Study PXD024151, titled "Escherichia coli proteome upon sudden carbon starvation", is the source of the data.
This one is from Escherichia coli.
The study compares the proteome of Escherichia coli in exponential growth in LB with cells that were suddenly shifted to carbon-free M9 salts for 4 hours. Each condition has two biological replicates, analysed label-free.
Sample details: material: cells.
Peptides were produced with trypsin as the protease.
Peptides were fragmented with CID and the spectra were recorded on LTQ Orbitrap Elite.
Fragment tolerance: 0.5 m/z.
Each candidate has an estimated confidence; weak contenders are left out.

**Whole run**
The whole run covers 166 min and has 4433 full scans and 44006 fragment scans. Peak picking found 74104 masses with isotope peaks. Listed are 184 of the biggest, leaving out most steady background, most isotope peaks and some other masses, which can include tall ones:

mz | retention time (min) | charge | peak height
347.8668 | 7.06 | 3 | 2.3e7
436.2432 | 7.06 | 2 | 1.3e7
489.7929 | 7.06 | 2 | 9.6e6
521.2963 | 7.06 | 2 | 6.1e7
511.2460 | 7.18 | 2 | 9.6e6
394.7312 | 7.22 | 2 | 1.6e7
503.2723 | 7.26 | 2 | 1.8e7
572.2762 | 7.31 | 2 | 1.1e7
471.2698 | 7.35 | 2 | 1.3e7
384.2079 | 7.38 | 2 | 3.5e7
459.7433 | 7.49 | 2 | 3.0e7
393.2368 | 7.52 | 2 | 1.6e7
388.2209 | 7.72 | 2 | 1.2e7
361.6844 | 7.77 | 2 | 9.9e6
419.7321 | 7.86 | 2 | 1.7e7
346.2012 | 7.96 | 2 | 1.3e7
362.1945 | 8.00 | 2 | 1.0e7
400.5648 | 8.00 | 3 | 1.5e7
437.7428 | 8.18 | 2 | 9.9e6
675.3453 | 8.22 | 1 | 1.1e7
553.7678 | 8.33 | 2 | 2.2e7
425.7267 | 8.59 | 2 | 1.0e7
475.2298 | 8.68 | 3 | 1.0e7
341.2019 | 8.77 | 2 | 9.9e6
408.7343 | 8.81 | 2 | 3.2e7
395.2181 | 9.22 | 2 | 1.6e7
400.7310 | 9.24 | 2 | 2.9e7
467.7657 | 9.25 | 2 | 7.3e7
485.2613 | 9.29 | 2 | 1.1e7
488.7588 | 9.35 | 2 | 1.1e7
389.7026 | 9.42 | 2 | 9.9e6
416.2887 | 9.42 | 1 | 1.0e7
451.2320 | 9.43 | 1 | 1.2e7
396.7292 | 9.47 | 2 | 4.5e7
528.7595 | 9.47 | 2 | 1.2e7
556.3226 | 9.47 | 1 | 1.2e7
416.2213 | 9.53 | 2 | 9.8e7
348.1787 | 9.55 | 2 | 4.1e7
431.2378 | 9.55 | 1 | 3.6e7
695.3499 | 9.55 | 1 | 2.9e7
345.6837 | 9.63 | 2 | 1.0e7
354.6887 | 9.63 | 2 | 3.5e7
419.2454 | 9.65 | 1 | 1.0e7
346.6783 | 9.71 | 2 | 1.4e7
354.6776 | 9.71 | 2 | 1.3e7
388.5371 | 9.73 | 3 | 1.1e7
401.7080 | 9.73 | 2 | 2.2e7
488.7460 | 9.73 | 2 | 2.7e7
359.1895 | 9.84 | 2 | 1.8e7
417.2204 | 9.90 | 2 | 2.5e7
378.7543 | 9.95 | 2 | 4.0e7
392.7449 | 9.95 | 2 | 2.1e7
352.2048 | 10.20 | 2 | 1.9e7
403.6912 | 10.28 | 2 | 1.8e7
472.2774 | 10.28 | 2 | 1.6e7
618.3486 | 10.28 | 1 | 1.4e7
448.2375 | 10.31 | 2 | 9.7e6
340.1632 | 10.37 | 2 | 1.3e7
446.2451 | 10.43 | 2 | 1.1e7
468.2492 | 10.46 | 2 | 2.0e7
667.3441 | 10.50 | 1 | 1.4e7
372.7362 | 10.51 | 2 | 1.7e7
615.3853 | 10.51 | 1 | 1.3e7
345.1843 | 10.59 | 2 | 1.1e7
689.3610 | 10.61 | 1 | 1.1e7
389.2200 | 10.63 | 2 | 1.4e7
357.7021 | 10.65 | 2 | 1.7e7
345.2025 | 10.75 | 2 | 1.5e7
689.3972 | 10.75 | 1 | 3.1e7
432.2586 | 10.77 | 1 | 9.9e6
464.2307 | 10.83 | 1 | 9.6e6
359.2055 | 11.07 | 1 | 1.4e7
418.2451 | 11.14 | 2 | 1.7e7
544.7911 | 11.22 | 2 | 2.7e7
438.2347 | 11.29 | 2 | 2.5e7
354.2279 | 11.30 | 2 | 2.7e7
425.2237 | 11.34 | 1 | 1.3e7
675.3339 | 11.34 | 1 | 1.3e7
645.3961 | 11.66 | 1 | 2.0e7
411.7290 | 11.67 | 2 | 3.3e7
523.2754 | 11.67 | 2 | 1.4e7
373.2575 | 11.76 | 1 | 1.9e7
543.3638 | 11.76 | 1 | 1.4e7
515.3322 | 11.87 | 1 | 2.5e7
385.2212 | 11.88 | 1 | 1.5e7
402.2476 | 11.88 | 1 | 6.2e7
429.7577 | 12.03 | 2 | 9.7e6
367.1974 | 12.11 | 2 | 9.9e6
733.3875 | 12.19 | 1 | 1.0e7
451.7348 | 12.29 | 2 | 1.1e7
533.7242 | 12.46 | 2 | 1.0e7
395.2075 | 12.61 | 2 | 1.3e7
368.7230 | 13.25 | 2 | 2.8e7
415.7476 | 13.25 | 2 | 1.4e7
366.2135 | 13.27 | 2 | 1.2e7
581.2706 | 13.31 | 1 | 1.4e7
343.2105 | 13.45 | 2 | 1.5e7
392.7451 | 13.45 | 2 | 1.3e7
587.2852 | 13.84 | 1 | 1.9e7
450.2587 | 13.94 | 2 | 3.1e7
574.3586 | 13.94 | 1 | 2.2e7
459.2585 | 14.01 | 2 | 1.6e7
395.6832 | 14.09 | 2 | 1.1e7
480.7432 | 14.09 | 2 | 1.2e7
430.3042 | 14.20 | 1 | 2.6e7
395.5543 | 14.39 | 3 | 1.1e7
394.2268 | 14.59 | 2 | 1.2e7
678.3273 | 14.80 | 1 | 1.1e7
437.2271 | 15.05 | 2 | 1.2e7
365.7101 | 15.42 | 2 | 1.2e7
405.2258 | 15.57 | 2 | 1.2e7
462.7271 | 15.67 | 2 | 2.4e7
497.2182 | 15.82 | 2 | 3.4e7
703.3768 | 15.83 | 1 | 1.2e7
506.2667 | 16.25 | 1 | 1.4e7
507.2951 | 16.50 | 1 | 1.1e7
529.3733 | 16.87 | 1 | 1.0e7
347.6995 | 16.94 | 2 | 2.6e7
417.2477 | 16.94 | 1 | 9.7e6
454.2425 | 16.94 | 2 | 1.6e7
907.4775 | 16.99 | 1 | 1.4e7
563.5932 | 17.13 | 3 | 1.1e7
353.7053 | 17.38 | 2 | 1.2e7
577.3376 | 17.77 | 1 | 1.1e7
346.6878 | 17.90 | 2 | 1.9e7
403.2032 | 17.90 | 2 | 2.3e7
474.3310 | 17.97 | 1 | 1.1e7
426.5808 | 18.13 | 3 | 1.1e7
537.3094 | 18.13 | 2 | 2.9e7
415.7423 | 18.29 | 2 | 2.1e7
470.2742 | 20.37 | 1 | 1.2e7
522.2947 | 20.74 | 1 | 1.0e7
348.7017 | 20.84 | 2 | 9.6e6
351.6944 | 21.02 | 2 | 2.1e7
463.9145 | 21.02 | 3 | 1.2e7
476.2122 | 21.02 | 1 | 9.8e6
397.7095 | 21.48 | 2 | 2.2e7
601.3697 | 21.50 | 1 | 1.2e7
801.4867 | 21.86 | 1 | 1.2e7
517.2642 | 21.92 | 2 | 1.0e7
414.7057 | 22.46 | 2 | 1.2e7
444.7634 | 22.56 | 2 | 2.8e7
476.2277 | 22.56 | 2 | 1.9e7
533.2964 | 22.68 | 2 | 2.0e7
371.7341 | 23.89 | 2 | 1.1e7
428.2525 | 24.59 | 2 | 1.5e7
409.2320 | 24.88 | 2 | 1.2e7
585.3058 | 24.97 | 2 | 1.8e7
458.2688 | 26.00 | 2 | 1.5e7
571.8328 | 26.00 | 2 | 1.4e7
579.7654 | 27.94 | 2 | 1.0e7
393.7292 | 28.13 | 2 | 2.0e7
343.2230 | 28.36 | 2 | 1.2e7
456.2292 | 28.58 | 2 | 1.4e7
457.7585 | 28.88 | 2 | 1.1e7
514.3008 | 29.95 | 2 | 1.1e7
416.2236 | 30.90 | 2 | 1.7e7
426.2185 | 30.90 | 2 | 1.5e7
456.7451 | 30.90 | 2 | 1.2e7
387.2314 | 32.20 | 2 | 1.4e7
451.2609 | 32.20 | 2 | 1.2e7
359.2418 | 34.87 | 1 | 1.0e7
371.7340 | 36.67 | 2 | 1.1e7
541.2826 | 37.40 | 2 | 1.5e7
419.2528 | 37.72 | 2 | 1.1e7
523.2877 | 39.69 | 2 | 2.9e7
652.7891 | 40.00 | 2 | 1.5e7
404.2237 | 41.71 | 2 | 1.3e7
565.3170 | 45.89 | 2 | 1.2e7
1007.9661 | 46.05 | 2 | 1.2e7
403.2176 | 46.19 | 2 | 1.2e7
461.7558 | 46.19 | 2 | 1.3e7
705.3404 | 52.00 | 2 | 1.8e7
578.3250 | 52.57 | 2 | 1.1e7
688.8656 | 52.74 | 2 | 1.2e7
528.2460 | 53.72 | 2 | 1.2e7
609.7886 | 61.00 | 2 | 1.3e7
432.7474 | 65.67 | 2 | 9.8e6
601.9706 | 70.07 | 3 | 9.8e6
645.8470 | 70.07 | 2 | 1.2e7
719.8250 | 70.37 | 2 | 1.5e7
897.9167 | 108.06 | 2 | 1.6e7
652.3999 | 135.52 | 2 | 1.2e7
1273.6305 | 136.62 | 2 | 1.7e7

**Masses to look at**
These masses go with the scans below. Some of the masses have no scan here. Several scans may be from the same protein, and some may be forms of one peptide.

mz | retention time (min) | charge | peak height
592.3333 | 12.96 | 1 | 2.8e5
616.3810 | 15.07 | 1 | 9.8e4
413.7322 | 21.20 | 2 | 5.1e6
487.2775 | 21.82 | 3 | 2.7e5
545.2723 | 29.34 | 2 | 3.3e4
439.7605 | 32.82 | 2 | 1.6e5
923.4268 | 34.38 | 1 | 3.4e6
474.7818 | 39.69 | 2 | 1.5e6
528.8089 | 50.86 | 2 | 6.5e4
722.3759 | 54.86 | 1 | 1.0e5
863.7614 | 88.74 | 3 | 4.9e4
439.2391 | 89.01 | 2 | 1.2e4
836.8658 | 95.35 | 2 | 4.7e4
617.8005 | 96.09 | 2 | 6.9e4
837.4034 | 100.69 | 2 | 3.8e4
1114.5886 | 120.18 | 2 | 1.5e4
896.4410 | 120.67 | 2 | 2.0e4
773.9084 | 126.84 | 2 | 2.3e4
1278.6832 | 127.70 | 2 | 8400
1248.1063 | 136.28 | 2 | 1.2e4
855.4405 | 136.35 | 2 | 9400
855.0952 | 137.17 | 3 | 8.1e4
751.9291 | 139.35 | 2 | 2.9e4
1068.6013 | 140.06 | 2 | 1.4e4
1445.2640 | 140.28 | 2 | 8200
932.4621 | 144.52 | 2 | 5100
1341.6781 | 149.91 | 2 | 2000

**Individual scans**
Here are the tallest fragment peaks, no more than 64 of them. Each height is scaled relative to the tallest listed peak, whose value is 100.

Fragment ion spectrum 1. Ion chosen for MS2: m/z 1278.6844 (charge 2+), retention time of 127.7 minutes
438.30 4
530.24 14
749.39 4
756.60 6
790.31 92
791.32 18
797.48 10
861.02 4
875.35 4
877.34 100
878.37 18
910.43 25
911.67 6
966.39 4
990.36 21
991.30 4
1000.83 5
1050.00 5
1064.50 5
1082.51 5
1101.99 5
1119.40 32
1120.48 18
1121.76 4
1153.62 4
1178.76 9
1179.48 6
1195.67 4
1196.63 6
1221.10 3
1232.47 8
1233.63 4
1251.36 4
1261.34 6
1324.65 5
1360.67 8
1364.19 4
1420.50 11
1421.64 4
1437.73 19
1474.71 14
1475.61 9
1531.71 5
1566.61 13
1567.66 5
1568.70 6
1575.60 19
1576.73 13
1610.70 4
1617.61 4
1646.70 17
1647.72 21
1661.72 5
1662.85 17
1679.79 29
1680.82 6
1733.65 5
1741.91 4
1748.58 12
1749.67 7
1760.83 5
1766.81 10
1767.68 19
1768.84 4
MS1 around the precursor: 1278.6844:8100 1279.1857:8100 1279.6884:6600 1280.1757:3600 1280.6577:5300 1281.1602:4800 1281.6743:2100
Peak annotations: 530.24 y4; 790.31 y6; 877.34 y7; 990.36 y8; 1119.40 y9; 1232.47 y10; 1360.67 y11; 1474.71 y12; 1575.60 y13; 1646.70 y14; 797.48 b9; 910.43 b10; 1082.51 b12; 1196.63 b13; 1324.65 b14; 1437.73 b15; 1566.61 b16; 1679.79 b17; 1766.81 b18; 1741.91 y15-18; 1064.50 b12-18; 1179.48 b13-17; 1661.72 b17-18; 1662.85 b17-17; 791.32 y6 iso1; 878.37 y7 iso1; 991.30 y8 iso1; 1120.48 y9 iso1; 1233.63 y10 iso1; 1475.61 y12 iso1; 1567.66 b16 iso1; 1576.73 y13 iso1; 1647.72 y14 iso1; 1680.82 b17 iso1
Assignment: AIAAVGAENIATNQIELSPYLQNR (probable)

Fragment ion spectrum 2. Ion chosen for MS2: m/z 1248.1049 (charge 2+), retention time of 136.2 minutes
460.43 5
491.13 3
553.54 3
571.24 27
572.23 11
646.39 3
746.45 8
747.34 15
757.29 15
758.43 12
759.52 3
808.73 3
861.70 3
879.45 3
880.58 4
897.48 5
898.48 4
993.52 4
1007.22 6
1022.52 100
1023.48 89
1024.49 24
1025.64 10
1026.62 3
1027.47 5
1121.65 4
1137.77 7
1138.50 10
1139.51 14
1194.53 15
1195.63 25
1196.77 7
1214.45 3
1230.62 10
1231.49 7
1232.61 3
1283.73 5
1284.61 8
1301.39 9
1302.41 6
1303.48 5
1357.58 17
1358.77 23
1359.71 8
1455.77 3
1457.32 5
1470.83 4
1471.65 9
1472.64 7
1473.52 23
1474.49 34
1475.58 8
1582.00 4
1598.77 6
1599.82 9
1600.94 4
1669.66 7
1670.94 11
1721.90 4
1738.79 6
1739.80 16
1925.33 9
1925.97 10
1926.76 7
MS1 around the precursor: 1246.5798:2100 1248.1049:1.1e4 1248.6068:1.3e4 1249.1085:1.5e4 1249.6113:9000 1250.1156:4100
Peak annotations: 571.24 y5; 757.29 y6; 1022.52 y9; 1194.53 y11; 1357.58 y12; 1470.83 y13; 1598.77 y14; 1669.66 y15; 897.48 b8; 1138.50 b10; 1301.39 b11; 1358.77 b12; 1473.52 b13; 1738.79 b16; 879.45 b8-18; 1007.22 b9-18; 1121.65 b10-17; 1283.73 b11-18; 1284.61 b11-17; 1455.77 b13-18; 1721.90 b16-17; 572.23 y5 iso1; 1302.41 b11 iso1; 1359.71 b12 iso1
Assignment: FTYDEGLAQLYGDPPAWPTPTR (probable)

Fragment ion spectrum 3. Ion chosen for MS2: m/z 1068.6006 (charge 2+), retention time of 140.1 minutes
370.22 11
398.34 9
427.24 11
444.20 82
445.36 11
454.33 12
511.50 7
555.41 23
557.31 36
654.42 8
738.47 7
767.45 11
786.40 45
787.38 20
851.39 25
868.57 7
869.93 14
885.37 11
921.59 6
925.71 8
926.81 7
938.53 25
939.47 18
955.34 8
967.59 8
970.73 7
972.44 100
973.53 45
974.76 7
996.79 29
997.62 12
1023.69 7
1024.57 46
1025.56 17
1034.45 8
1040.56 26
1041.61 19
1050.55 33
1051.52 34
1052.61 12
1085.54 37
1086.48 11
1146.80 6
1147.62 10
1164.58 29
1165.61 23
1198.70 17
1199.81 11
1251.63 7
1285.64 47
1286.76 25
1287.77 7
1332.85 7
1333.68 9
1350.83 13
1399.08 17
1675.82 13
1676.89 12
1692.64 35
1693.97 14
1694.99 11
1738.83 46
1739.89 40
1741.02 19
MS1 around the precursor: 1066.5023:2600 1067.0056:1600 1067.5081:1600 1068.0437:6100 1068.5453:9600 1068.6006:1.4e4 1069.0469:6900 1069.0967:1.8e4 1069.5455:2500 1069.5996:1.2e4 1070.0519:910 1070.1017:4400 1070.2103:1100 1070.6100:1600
Peak annotations: 444.20 y4; 557.31 y5; 786.40 y7; 885.37 y8; 972.44 y9; 1085.54 y10; 1198.70 y11; 1285.64 y12; 1738.83 y16; 869.93 y16^2; 1040.56 y19^2; 398.34 b4; 738.47 b7; 851.39 b8; 938.53 b9; 1051.52 b10; 1164.58 b11; 1251.63 b12; 1350.83 b13; 427.24 y4-17; 955.34 y9-17; 921.59 b9-17; 1034.45 b10-17; 1147.62 b11-17; 1332.85 b13-18; 1333.68 b13-17; 1675.82 b16-17; 370.22 a4; 445.36 y4 iso1; 787.38 y7 iso1; 939.47 b9 iso1; 973.53 y9 iso1; 1052.61 b10 iso1; 1086.48 y10 iso1; 1165.61 b11 iso1; 1199.81 y11 iso1; 1286.76 y12 iso1; 1676.89 b16-17 iso1; 1739.89 y16 iso1
Assignment: GLNIPQDISLISVNDIPTAR (probable)

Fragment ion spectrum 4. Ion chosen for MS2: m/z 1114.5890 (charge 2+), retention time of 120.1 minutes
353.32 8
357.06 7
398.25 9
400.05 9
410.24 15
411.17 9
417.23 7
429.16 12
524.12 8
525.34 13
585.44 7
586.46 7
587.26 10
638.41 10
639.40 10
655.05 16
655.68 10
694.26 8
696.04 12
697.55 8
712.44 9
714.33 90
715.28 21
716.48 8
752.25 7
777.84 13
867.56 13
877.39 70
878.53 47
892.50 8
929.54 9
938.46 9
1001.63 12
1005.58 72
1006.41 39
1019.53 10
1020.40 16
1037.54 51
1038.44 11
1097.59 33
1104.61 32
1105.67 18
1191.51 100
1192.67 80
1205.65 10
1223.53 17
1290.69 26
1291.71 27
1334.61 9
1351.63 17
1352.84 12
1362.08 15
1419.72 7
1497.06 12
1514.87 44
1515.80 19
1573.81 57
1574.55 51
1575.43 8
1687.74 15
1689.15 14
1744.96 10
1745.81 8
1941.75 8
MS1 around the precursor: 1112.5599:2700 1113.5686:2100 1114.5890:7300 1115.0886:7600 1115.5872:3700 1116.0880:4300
Peak annotations: 417.23 y3; 714.33 y6; 877.39 y7; 1005.58 y8; 1104.61 y9; 1191.51 y10; 1290.69 y11; 1573.81 y14; 1687.74 y15; 1744.96 y16; 1001.63 y18^2; 752.25 b7; 867.56 b8; 938.46 b9; 1037.54 b10; 1223.53 b12; 1351.63 b13; 1514.87 b14; 400.05 y3-17; 697.55 y6-17; 587.26 y10-18^2; 524.12 b5-17; 638.41 b6-17; 1019.53 b10-18; 1020.40 b10-17; 1205.65 b12-18; 1334.61 b13-17; 715.28 y6 iso1; 878.53 y7 iso1; 1006.41 y8 iso1; 1038.44 b10 iso1; 1192.67 y10 iso1; 1515.80 b14 iso1; 1745.81 y16 iso1
Assignment: LIEQGNPDAVSVQYPLSELR (confident)

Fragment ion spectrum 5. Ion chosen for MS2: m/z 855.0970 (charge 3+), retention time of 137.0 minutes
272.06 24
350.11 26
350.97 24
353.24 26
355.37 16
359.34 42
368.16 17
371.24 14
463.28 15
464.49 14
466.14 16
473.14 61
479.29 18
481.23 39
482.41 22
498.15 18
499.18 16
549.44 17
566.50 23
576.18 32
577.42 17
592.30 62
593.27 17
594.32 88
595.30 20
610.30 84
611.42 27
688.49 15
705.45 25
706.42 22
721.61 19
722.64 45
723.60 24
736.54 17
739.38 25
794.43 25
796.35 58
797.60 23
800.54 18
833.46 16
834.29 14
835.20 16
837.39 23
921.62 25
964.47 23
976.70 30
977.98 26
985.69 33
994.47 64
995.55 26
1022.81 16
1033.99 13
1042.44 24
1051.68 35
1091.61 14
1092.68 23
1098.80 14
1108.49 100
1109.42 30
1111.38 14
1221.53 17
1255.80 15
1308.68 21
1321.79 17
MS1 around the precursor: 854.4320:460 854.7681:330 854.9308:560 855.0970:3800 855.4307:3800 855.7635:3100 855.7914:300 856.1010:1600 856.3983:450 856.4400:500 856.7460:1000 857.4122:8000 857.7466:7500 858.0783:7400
Peak annotations: 272.06 y2; 359.34 y3; 473.14 y4; 610.30 y5; 739.38 y6; 796.35 y7; 994.47 y9; 1051.68 y10; 1108.49 y11; 736.54 y14^2; 800.54 y15^2; 921.62 y17^2; 985.69 y18^2; 1042.44 y19^2; 1098.80 y20^2; 368.16 b3; 481.23 b4; 594.32 b5; 964.47 b8; 1092.68 b9; 1221.53 b10; 1308.68 b11; 977.98 b18^2; 592.30 y5-18; 350.11 b3-18; 463.28 b4-18; 833.46 b7-18; 595.30 b5 iso1; 995.55 y9 iso1; 1109.42 y11 iso1
Assignment: [-17.0265]-QKQLLQELQESFGGPTGEHNSPR (confident)

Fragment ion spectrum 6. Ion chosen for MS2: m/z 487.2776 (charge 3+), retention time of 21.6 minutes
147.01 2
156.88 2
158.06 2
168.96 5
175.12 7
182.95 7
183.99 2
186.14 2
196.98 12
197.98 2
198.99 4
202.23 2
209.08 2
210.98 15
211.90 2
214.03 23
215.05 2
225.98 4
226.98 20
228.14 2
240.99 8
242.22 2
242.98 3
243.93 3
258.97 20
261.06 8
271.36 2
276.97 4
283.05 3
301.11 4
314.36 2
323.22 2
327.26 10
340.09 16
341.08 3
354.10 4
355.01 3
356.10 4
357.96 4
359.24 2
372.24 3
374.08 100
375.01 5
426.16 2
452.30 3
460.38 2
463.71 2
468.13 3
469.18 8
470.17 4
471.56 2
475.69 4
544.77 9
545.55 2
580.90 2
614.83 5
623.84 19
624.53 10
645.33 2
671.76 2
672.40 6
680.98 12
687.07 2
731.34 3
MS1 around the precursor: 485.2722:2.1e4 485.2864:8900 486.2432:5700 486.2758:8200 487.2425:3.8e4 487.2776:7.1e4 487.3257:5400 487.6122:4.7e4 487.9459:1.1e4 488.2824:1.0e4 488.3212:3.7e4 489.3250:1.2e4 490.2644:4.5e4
Peak annotations: 147.01 y1; 258.97 y4^2; 645.33 y5; 544.77 y9^2; 623.84 y11^2; 680.98 y12^2; 214.03 b2; 301.11 b3; 196.98 b2-17; 186.14 a2
Assignment: VNSALSKDEQIKK (confident)

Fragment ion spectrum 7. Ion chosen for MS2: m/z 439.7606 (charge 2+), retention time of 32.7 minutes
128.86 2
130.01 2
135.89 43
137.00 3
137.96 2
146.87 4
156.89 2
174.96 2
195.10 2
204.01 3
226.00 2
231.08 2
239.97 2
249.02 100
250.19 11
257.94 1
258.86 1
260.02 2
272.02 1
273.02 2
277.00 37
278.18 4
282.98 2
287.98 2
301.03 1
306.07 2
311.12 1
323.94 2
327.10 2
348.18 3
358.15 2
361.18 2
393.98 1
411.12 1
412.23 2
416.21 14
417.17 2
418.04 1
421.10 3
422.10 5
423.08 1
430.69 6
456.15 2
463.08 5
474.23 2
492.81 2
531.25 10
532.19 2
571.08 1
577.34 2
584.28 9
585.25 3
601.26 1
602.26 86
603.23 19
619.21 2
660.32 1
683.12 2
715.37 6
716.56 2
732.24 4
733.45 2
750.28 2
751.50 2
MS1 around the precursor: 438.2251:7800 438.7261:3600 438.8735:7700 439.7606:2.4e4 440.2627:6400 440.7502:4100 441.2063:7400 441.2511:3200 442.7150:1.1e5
Peak annotations: 416.21 y3; 531.25 y4; 602.26 y5; 277.00 b2; 348.18 b3; 463.08 b4; 619.21 b5; 732.24 b6; 130.01 y1-17; 584.28 y5-18; 249.02 a2; 430.69 parent-18^2; 417.17 y3 iso1; 532.19 y4 iso1; 603.23 y5 iso1
Assignment: YLADRLK (confident)

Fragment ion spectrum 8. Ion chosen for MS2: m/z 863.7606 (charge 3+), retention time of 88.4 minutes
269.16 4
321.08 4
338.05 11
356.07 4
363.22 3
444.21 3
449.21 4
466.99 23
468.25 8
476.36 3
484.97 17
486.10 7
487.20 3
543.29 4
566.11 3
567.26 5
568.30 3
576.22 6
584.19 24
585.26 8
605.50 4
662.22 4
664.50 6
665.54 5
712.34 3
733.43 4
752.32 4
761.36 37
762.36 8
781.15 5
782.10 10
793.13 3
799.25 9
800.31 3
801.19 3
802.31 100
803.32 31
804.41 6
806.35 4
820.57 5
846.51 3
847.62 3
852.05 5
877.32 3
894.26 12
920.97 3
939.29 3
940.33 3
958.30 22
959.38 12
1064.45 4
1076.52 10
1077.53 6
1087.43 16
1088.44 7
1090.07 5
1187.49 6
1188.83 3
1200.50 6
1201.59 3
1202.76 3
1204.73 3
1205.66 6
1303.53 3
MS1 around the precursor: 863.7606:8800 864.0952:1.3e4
Peak annotations: none made
Assignment: no confident match

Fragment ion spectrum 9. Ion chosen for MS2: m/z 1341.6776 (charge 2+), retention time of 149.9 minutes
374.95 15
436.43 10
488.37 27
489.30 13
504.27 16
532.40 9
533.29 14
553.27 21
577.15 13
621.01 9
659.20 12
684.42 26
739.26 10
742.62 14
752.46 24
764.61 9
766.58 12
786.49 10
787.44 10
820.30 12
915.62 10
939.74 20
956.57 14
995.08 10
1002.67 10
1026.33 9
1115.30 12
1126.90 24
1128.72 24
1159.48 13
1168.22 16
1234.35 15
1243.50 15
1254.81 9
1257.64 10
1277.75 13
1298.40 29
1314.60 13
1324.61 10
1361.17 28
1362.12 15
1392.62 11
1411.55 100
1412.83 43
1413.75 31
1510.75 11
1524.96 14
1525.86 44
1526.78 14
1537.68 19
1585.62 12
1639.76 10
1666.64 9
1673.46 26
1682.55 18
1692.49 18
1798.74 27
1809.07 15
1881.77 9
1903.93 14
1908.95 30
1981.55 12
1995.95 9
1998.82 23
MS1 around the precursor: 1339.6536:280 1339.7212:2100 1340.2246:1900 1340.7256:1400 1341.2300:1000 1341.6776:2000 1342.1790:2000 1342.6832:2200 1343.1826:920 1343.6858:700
Peak annotations: 659.20 y6; 1128.72 y10; 1257.64 y11; 1314.60 y12; 1411.55 y13; 1524.96 y14; 1639.76 y15; 820.30 y15^2; 1998.82 y18; 684.42 b7; 1682.55 b16; 1908.95 b18; 1995.95 a19
Assignment: ISLPSDAPMMDLPGEQLIDWGGALR (probable)

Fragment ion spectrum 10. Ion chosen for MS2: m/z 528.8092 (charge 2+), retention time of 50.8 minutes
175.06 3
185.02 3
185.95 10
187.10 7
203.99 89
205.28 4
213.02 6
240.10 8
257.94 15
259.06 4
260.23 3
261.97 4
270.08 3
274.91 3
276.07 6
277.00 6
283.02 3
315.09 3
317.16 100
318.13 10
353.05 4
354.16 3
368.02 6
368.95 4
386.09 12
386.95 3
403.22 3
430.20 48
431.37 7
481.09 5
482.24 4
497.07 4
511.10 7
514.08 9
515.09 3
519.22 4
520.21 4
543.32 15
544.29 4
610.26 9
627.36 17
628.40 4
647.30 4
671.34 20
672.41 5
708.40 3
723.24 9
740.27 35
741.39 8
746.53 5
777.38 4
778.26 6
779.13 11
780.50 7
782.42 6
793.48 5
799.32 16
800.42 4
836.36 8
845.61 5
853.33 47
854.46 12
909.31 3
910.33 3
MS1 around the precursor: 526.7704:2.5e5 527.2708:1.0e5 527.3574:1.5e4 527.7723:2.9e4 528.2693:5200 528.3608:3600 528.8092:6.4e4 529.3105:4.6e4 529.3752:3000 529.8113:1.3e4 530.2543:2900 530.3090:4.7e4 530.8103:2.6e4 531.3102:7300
Peak annotations: 203.99 y2; 317.16 y3; 430.20 y4; 543.32 y5; 671.34 y6; 799.32 y7; 257.94 b3; 386.09 b4; 514.08 b5; 627.36 b6; 740.27 b7; 853.33 b8; 910.33 b9; 185.95 y2-18; 782.42 y7-17; 368.02 b4-18; 497.07 b5-17; 610.26 b6-17; 723.24 b7-17; 836.36 b8-17; 386.95 b4 iso1; 431.37 y4 iso1; 515.09 b5 iso1; 544.29 y5 iso1; 628.40 b6 iso1; 672.41 y6 iso1; 741.39 b7 iso1; 800.42 y7 iso1; 854.46 b8 iso1
Assignment: AGEQQIIIGK (confident)

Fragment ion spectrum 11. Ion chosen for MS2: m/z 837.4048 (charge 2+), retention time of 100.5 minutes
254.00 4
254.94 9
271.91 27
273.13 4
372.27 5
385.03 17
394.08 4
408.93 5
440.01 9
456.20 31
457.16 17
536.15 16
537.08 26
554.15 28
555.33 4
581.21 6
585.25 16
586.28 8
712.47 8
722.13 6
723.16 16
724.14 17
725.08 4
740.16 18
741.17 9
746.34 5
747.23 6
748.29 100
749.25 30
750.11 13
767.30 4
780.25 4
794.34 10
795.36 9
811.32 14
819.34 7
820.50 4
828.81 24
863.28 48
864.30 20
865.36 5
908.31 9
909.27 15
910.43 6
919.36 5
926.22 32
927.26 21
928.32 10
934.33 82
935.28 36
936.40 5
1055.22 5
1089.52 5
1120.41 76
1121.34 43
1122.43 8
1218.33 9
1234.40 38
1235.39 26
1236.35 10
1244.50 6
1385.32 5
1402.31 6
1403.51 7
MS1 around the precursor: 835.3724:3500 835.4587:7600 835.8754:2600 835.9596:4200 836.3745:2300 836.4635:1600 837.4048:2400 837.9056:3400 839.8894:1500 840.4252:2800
Peak annotations: 271.91 y2; 385.03 y3; 456.20 y4; 585.25 y5; 748.29 y6; 863.28 y7; 934.33 y8; 1120.41 y9; 1234.40 y10; 746.34 y12^2; 440.01 b4; 554.15 b5; 740.16 b6; 811.32 b7; 926.22 b8; 1089.52 b9; 1218.33 b10; 254.00 y2-18; 254.94 y2-17; 536.15 b5-18; 537.08 b5-17; 722.13 b6-18; 723.16 b6-17; 908.31 b8-18; 909.27 b8-17; 1385.32 b12-17; 555.33 b5 iso1; 586.28 y5 iso1; 741.17 b6 iso1; 749.25 y6 iso1; 864.30 y7 iso1; 910.43 b8-17 iso1; 927.26 b8 iso1; 935.28 y8 iso1; 1121.34 y9 iso1; 1235.39 y10 iso1
Assignment: [-17.0265]-QAEKNWADYEALPR (confident)

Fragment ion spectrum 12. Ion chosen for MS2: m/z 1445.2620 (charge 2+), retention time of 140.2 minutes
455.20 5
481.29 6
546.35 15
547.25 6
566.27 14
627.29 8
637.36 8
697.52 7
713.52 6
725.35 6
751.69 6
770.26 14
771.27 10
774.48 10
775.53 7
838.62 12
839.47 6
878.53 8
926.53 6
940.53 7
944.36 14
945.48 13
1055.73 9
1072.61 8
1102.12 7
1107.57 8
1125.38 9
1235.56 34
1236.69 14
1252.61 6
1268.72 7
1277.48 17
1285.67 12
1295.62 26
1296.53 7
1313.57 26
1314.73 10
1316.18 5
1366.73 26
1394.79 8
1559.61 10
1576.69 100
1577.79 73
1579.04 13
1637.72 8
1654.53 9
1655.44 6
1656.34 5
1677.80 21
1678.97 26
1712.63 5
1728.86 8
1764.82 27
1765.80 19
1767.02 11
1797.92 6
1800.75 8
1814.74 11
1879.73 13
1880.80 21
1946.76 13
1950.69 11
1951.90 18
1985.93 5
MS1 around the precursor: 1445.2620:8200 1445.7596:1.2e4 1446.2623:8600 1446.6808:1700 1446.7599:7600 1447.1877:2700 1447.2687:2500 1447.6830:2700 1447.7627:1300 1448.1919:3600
Peak annotations: 546.35 y5; 774.48 y7; 944.36 y9; 1072.61 y10; 1235.56 y11; 1366.73 y12; 1576.69 y14; 1677.80 y15; 1764.82 y16; 1879.73 y17; 940.53 y17^2; 1950.69 y18; 725.35 b8; 838.62 b9; 1125.38 b12; 1313.57 b14; 1654.53 b17; 627.29 y6-18; 926.53 y9-18; 1559.61 y14-17; 1107.57 b12-18; 1295.62 b14-18; 1637.72 b17-17; 1985.93 b20-17; 1285.67 a14; 547.25 y5 iso1; 775.53 y7 iso1; 1236.69 y11 iso1; 1296.53 b14-18 iso1; 1314.73 b14 iso1; 1577.79 y14 iso1; 1655.44 b17 iso1; 1678.97 y15 iso1; 1765.80 y16 iso1
Assignment: LELPSGAGLTADSTPLMYQGLEVGQLTK (probable)

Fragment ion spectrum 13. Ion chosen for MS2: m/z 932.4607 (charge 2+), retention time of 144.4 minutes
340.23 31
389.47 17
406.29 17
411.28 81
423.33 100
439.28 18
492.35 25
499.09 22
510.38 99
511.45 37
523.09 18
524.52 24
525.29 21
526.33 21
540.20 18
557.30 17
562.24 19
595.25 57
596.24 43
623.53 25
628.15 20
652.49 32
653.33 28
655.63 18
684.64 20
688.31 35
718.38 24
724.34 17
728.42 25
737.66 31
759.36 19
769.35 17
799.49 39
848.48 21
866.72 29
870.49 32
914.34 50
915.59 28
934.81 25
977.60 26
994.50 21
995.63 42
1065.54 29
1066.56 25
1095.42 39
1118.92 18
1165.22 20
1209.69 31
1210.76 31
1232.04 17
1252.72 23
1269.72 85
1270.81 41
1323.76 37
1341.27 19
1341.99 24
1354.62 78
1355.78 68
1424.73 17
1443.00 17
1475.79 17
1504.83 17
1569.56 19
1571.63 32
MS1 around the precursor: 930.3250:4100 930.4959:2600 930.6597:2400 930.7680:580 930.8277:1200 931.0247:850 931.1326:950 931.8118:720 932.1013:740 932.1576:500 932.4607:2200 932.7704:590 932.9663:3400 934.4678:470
Peak annotations: 423.33 y3; 510.38 y4; 623.53 y5; 737.66 y6; 994.50 y8; 1065.54 y9; 1269.72 y11; 340.23 b3; 411.28 b4; 595.25 b6; 652.49 b7; 799.49 b8; 870.49 b9; 1354.62 b13; 406.29 y3-17; 492.35 y4-18; 848.48 y7-17; 977.60 y8-17; 1252.72 y11-17; 1424.73 b14-17; 524.52 y9-18^2 or b5; 511.45 y4 iso1; 1270.81 y11 iso1; 1355.78 b13 iso1
Assignment: [-17.0265]-QMPALAGFAEQNISFTR (confident)

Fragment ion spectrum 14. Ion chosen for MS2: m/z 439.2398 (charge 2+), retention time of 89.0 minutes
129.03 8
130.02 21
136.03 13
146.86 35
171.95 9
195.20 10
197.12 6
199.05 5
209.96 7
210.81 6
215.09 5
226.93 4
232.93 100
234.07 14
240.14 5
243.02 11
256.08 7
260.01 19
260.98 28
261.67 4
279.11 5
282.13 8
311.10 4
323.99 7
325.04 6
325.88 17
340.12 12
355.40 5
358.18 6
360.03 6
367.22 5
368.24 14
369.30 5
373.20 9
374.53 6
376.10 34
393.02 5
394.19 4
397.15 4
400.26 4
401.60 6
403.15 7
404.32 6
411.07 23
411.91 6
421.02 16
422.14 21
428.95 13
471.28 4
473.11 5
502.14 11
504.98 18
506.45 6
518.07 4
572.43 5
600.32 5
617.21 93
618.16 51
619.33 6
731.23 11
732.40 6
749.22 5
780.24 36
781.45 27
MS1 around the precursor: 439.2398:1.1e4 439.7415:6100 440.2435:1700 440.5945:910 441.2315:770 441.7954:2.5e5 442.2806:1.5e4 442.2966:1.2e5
Peak annotations: 146.86 y1; 260.01 y2; 373.20 y3; 502.14 y4; 617.21 y5; 780.24 y6; 260.98 b2; 376.10 b3; 504.98 b4; 731.23 b6; 129.03 y1-18; 130.02 y1-17; 232.93 a2; 243.02 b2-18 or y2-17; 136.03 imm. Y; 732.40 b6 iso1
Assignment: PYDEIIK (confident)

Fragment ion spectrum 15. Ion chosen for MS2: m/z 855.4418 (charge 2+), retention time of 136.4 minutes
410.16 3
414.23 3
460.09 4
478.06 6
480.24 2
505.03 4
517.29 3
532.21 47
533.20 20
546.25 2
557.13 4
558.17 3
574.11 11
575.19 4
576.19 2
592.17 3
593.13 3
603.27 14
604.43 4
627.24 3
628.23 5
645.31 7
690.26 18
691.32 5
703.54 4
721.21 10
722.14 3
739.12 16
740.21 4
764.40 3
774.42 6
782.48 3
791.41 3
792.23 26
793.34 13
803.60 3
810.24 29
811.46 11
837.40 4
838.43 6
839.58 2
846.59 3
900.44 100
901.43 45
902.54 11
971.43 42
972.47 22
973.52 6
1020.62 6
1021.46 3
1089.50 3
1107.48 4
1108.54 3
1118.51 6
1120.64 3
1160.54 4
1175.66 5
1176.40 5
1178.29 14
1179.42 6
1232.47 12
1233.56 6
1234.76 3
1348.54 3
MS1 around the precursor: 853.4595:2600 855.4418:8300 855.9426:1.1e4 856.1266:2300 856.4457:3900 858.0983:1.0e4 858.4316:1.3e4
Peak annotations: 532.21 y4; 603.27 y5; 690.26 y6; 900.44 y8; 971.43 y9; 1118.51 y10; 1175.66 y11; 1232.47 y12; 478.06 b5; 592.17 b7; 739.12 b8; 810.24 b9; 1107.48 b12; 1178.29 b13; 460.09 b5-18; 574.11 b7-18; 721.21 b8-18; 792.23 b9-18; 533.20 y4 iso1; 575.19 b7-18 iso1; 604.43 y5 iso1; 691.32 y6 iso1; 722.14 b8-18 iso1; 740.21 b8 iso1; 793.34 b9-18 iso1; 901.43 y8 iso1; 972.47 y9 iso1; 1108.54 b12 iso1; 1179.42 b13 iso1; 1233.56 y12 iso1
Assignment: FSAGDGGFAPLSAPLFR (confident)

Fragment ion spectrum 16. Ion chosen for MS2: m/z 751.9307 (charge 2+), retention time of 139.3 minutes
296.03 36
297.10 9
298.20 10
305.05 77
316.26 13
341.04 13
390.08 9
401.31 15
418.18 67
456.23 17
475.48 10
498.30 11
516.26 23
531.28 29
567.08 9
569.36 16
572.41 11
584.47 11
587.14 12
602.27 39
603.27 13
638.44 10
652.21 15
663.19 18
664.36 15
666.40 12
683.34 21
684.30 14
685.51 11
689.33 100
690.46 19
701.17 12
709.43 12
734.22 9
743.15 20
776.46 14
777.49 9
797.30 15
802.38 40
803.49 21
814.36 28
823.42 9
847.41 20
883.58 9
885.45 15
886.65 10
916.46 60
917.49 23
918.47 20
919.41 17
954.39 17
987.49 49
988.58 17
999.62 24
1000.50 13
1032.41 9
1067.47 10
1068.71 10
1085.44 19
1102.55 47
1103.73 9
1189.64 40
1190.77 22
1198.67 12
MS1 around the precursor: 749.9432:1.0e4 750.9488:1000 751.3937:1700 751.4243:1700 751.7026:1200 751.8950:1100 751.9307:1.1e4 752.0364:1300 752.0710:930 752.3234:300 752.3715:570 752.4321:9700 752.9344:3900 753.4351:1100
Peak annotations: 305.05 y3; 418.18 y4; 531.28 y5; 602.27 y6; 689.33 y7; 802.38 y8; 916.46 y9; 987.49 y10; 1102.55 y11; 1189.64 y12; 516.26 b5; 587.14 b6; 701.17 b7; 814.36 b8; 1085.44 b11; 1198.67 b12; 296.03 b3-18; 683.34 b7-18; 797.30 b8-17; 954.39 b10-18; 1067.47 b11-18; 603.27 y6 iso1; 690.46 y7 iso1; 803.49 y8 iso1; 917.49 y9 iso1; 988.58 y10 iso1; 1103.73 y11 iso1; 1190.77 y12 iso1
Assignment: LSLSDANLSALLTGK (confident)

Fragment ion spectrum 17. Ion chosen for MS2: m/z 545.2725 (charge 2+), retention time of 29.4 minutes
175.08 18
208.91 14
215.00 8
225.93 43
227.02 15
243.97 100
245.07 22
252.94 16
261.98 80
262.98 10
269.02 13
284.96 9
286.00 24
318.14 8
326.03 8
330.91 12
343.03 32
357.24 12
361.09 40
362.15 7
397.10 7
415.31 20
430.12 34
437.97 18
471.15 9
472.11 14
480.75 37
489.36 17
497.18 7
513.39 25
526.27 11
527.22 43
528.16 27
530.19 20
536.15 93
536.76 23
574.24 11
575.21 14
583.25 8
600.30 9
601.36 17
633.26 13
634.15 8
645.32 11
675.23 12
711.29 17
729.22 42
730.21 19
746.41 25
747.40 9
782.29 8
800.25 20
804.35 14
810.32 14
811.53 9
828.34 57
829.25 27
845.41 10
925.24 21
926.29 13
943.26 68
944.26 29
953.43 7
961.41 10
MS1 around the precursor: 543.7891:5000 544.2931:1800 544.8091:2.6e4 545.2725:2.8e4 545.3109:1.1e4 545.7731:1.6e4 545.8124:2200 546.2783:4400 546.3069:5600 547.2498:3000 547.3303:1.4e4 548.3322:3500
Peak annotations: 261.98 y2; 361.09 y3; 489.36 y4; 675.23 y5; 804.35 y6; 480.75 y7^2; 286.00 b2; 601.36 b4; 729.22 b5; 828.34 b6; 943.26 b7; 471.15 y4-18; 269.02 b2-17; 397.10 b3-18; 583.25 b4-18; 711.29 b5-18; 810.32 b6-18; 925.24 b7-18; 536.15 parent-18^2; 362.15 y3 iso1; 730.21 b5 iso1; 829.25 b6 iso1; 944.26 b7 iso1
Assignment: EREWQVDK (confident)

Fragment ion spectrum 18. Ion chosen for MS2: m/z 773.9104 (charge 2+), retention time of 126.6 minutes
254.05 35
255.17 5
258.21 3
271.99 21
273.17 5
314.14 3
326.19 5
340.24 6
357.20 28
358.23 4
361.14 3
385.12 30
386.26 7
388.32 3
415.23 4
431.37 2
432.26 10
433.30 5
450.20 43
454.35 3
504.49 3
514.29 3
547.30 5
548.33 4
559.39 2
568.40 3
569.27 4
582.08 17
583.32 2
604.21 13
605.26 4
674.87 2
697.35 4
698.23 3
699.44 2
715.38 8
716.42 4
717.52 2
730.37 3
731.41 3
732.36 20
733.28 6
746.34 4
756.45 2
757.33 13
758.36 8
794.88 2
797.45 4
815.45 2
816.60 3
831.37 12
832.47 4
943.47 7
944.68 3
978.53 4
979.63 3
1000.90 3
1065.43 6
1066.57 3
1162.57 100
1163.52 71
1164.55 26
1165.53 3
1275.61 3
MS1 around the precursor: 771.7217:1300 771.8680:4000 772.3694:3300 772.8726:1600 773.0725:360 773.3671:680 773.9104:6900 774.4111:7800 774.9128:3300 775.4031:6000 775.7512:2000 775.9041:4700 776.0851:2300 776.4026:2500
Peak annotations: 361.14 y2; 432.26 y3; 547.30 y4; 604.21 y5; 732.36 y6; 831.37 y7; 978.53 y8; 1065.43 y9; 1162.57 y10; 582.08 y10^2; 1275.61 y11; 271.99 b3; 385.12 b4; 569.27 b6; 815.45 b8; 943.47 b9; 415.23 y3-17; 254.05 b3-18; 797.45 b8-18; 357.20 a4; 454.35 a5; 386.26 b4 iso1; 605.26 y5 iso1; 733.28 y6 iso1; 832.47 y7 iso1; 979.63 y8 iso1; 1066.57 y9 iso1; 1163.52 y10 iso1
Assignment: LSALPSFVQGDAWR (confident)

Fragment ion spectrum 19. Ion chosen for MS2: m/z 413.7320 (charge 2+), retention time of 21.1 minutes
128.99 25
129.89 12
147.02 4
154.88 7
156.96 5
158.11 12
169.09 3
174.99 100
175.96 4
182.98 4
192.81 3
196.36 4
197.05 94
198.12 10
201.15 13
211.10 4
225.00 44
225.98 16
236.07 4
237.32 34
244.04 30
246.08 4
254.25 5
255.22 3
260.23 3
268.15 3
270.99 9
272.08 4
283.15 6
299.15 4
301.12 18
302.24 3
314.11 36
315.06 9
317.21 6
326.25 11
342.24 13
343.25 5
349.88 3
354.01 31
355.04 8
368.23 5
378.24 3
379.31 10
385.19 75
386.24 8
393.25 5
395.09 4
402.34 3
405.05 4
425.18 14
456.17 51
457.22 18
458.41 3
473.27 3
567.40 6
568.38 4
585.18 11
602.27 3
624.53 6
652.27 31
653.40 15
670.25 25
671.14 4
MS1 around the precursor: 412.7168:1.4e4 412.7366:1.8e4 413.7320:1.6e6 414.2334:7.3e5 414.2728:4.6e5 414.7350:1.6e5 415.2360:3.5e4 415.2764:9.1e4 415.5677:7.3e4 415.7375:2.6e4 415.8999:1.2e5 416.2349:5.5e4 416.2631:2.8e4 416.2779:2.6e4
Peak annotations: 174.99 y1; 473.27 y4; 237.32 y4^2; 602.27 y5; 225.00 b2; 354.01 b3; 425.18 b4; 652.27 b6; 156.96 y1-18; 314.11 y2-17; 585.18 y5-17; 197.05 a2; 355.04 b3 iso1; 653.40 b6 iso1
Assignment: [-17.0265]-QIEAARR (probable)

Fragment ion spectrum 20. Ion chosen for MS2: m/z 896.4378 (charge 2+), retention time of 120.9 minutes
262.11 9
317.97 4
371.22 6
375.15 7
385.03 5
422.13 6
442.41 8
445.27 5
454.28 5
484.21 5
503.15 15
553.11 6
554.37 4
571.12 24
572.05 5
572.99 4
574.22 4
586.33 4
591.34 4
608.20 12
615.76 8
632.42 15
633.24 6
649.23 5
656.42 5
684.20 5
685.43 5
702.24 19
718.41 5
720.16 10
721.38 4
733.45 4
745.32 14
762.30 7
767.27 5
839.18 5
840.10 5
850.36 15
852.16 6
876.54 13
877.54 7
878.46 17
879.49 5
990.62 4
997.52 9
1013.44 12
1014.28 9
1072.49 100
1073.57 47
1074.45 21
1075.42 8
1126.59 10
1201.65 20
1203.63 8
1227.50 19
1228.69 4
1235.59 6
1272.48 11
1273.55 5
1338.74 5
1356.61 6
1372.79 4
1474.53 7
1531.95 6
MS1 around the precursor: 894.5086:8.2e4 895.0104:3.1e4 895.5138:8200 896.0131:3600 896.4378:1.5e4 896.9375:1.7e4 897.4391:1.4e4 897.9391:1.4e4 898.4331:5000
Peak annotations: 262.11 y2; 375.15 y3; 503.15 y4; 632.42 y5; 745.32 y6; 876.54 y7; 1072.49 y9; 1201.65 y10; 1272.48 y11; 1474.53 y13; 317.97 b3; 591.34 b6; 720.16 b7; 702.24 b7-18; 633.24 y5 iso1; 877.54 y7 iso1; 1073.57 y9 iso1; 1273.55 y11 iso1
Assignment: MSVSDAEPVMLEQISR (confident)

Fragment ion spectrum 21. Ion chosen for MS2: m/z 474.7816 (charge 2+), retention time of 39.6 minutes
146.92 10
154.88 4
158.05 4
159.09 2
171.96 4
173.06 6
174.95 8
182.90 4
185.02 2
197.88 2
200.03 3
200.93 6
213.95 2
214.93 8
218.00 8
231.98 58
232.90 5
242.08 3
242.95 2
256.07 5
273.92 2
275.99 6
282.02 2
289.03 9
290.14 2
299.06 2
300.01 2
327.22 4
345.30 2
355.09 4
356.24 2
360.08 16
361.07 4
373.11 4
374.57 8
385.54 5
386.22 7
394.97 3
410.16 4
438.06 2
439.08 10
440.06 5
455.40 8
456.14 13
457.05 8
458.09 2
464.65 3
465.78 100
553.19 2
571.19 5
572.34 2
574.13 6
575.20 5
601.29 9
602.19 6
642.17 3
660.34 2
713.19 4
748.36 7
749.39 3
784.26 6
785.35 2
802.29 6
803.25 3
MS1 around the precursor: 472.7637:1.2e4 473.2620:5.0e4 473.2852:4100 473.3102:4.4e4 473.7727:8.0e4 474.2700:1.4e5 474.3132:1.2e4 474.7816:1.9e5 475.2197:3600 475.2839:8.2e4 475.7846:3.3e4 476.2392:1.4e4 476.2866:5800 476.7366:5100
Peak annotations: 146.92 y1; 218.00 y2; 289.03 y3; 360.08 y4; 601.29 y6; 748.36 y7; 374.57 y7^2; 410.16 y8^2; 200.93 b2; 802.29 b8; 200.03 y2-18; 456.14 y5-17; 182.90 b2-18; 571.19 b5-18; 642.17 b6-18; 713.19 b7-18; 784.26 b8-18; 173.06 a2; 465.78 parent-18^2; 361.07 y4 iso1; 572.34 b5-18 iso1; 749.39 y7 iso1; 803.25 b8 iso1
Assignment: EAFKLAAAK (confident)

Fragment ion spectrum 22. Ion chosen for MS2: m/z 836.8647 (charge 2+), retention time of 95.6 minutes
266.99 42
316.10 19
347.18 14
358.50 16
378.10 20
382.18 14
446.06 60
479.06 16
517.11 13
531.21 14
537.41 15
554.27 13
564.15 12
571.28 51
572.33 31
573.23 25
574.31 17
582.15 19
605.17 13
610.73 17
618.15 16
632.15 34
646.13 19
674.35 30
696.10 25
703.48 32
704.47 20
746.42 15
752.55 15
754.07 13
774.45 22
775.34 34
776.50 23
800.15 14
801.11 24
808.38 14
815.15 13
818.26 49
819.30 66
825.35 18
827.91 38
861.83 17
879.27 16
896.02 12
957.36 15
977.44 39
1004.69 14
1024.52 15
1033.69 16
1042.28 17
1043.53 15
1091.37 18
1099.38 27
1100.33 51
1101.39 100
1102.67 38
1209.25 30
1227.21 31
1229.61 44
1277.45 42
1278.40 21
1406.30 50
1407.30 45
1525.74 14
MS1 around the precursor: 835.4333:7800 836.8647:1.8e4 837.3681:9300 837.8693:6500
Peak annotations: 266.99 y2; 582.15 y4; 696.10 y5; 1227.21 y10; 446.06 b4; 517.11 b5; 632.15 b6; 1091.37 b10; 1277.45 b11; 1406.30 b12; 378.10 y3-18; 564.15 y4-18; 827.91 parent-18^2; 1278.40 b11 iso1; 1407.30 b12 iso1
Assignment: KM[+15.9949]AVADSEENWETF (confident)

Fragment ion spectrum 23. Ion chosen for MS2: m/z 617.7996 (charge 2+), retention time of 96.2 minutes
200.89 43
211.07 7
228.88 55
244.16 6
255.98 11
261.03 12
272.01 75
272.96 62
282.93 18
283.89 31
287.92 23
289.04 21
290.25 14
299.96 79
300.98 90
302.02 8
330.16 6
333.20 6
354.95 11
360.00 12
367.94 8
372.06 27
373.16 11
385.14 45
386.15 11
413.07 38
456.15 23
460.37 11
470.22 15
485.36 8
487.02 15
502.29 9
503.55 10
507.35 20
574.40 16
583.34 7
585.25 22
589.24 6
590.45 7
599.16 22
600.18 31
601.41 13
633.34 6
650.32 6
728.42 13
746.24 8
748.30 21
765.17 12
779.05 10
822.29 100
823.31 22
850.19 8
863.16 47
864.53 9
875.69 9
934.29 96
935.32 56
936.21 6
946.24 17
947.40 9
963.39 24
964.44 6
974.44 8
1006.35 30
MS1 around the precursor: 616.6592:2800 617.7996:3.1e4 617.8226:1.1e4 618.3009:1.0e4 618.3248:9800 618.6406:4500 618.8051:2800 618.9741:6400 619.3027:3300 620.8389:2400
Compared with scan 11, the neutral mass is about 439.21 Da lighter. The peaks in common include scan 11's y2, y3, y4, y5, y6, y7 and y8. Moved by the same mass: that scan's b6 to 300.98 (b2 here), b7 to 372.06 (b3 here), b8 to 487.02 (b4 here), b9 to 650.32 (b5 here), b10 to 779.05 (b6 here).
Peak annotations: 272.01 y2; 385.14 y3; 456.15 y4; 585.25 y5; 748.30 y6; 863.16 y7; 934.29 y8; 300.98 b2; 372.06 b3; 487.02 b4; 650.32 b5; 779.05 b6; 850.19 b7; 963.39 b8; 282.93 b2-18; 354.95 b3-17; 946.24 b8-17; 386.15 y3 iso1; 935.32 y8 iso1; 947.40 b8-17 iso1; 964.44 b8 iso1
Assignment: NWADYEALPR (confident)

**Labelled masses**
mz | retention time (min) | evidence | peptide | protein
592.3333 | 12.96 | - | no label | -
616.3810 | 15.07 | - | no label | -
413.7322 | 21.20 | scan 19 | [-17.0265]-QIEAARR | rplP
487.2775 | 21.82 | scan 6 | VNSALSKDEQIKK | dolP
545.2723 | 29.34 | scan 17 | EREWQVDK | smpB
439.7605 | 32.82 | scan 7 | YLADRLK | mgsA
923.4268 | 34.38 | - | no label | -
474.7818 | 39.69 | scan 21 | EAFKLAAAK | rplP
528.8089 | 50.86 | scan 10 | AGEQQIIIGK | lolE
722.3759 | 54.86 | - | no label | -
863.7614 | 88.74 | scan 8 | no label | -
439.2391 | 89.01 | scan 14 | PYDEIIK | tolR
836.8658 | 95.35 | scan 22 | KM[+15.9949]AVADSEENWETF | tsr
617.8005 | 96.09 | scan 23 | NWADYEALPR | tsr
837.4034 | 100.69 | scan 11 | [-17.0265]-QAEKNWADYEALPR | tsr
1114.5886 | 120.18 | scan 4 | LIEQGNPDAVSVQYPLSELR | yejM
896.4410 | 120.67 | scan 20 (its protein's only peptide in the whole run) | MSVSDAEPVMLEQISR | phoQ (rests on one peptide)
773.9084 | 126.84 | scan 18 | LSALPSFVQGDAWR | lolE
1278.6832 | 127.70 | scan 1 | AIAAVGAENIATNQIELSPYLQNR | dkgB
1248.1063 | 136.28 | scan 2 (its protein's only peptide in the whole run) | FTYDEGLAQLYGDPPAWPTPTR | ycjX (rests on one peptide)
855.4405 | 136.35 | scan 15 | FSAGDGGFAPLSAPLFR | glcE
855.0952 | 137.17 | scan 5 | [-17.0265]-QKQLLQELQESFGGPTGEHNSPR | dnaJ
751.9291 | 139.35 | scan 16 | LSLSDANLSALLTGK | letB
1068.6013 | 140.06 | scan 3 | GLNIPQDISLISVNDIPTAR | ebgR
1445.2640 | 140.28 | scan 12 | LELPSGAGLTADSTPLMYQGLEVGQLTK | letB
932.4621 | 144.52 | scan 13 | [-17.0265]-QMPALAGFAEQNISFTR | yejM
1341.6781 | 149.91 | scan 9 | ISLPSDAPMMDLPGEQLIDWGGALR | glcE

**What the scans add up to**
- Scans 4 and 13: 2 peptides of Inner membrane protein YejM (yejM, P0AD29). These scans cover residues 233-252 and 278-294 of its 586 residues.
- Scans 9 and 15: 2 peptides of Glycolate oxidase subunit GlcE (glcE, P52073). These scans cover residues 261-285 and 310-326 of its 350 residues.
- Scans 10 and 18: 2 peptides of Lipoprotein-releasing system transmembrane protein LolE (lolE, P75958). These scans cover residues 126-139 and 143-152 of its 414 residues.
- Scans 11, 22 and 23: 3 peptides of Methyl-accepting chemotaxis protein I (tsr, P02942). These scans cover residues 100-113 and 538-551 of its 551 residues.
- Scans 12 and 16: 2 peptides of Lipophilic envelope-spanning tunnel protein B (letB, P76272). These scans cover residues 285-312 and 348-362 of its 877 residues.
- Scans 19 and 21: 2 peptides of Large ribosomal subunit protein uL16 (rplP, P0ADY9). These scans cover residues 45-51 and 115-123 of its 136 residues.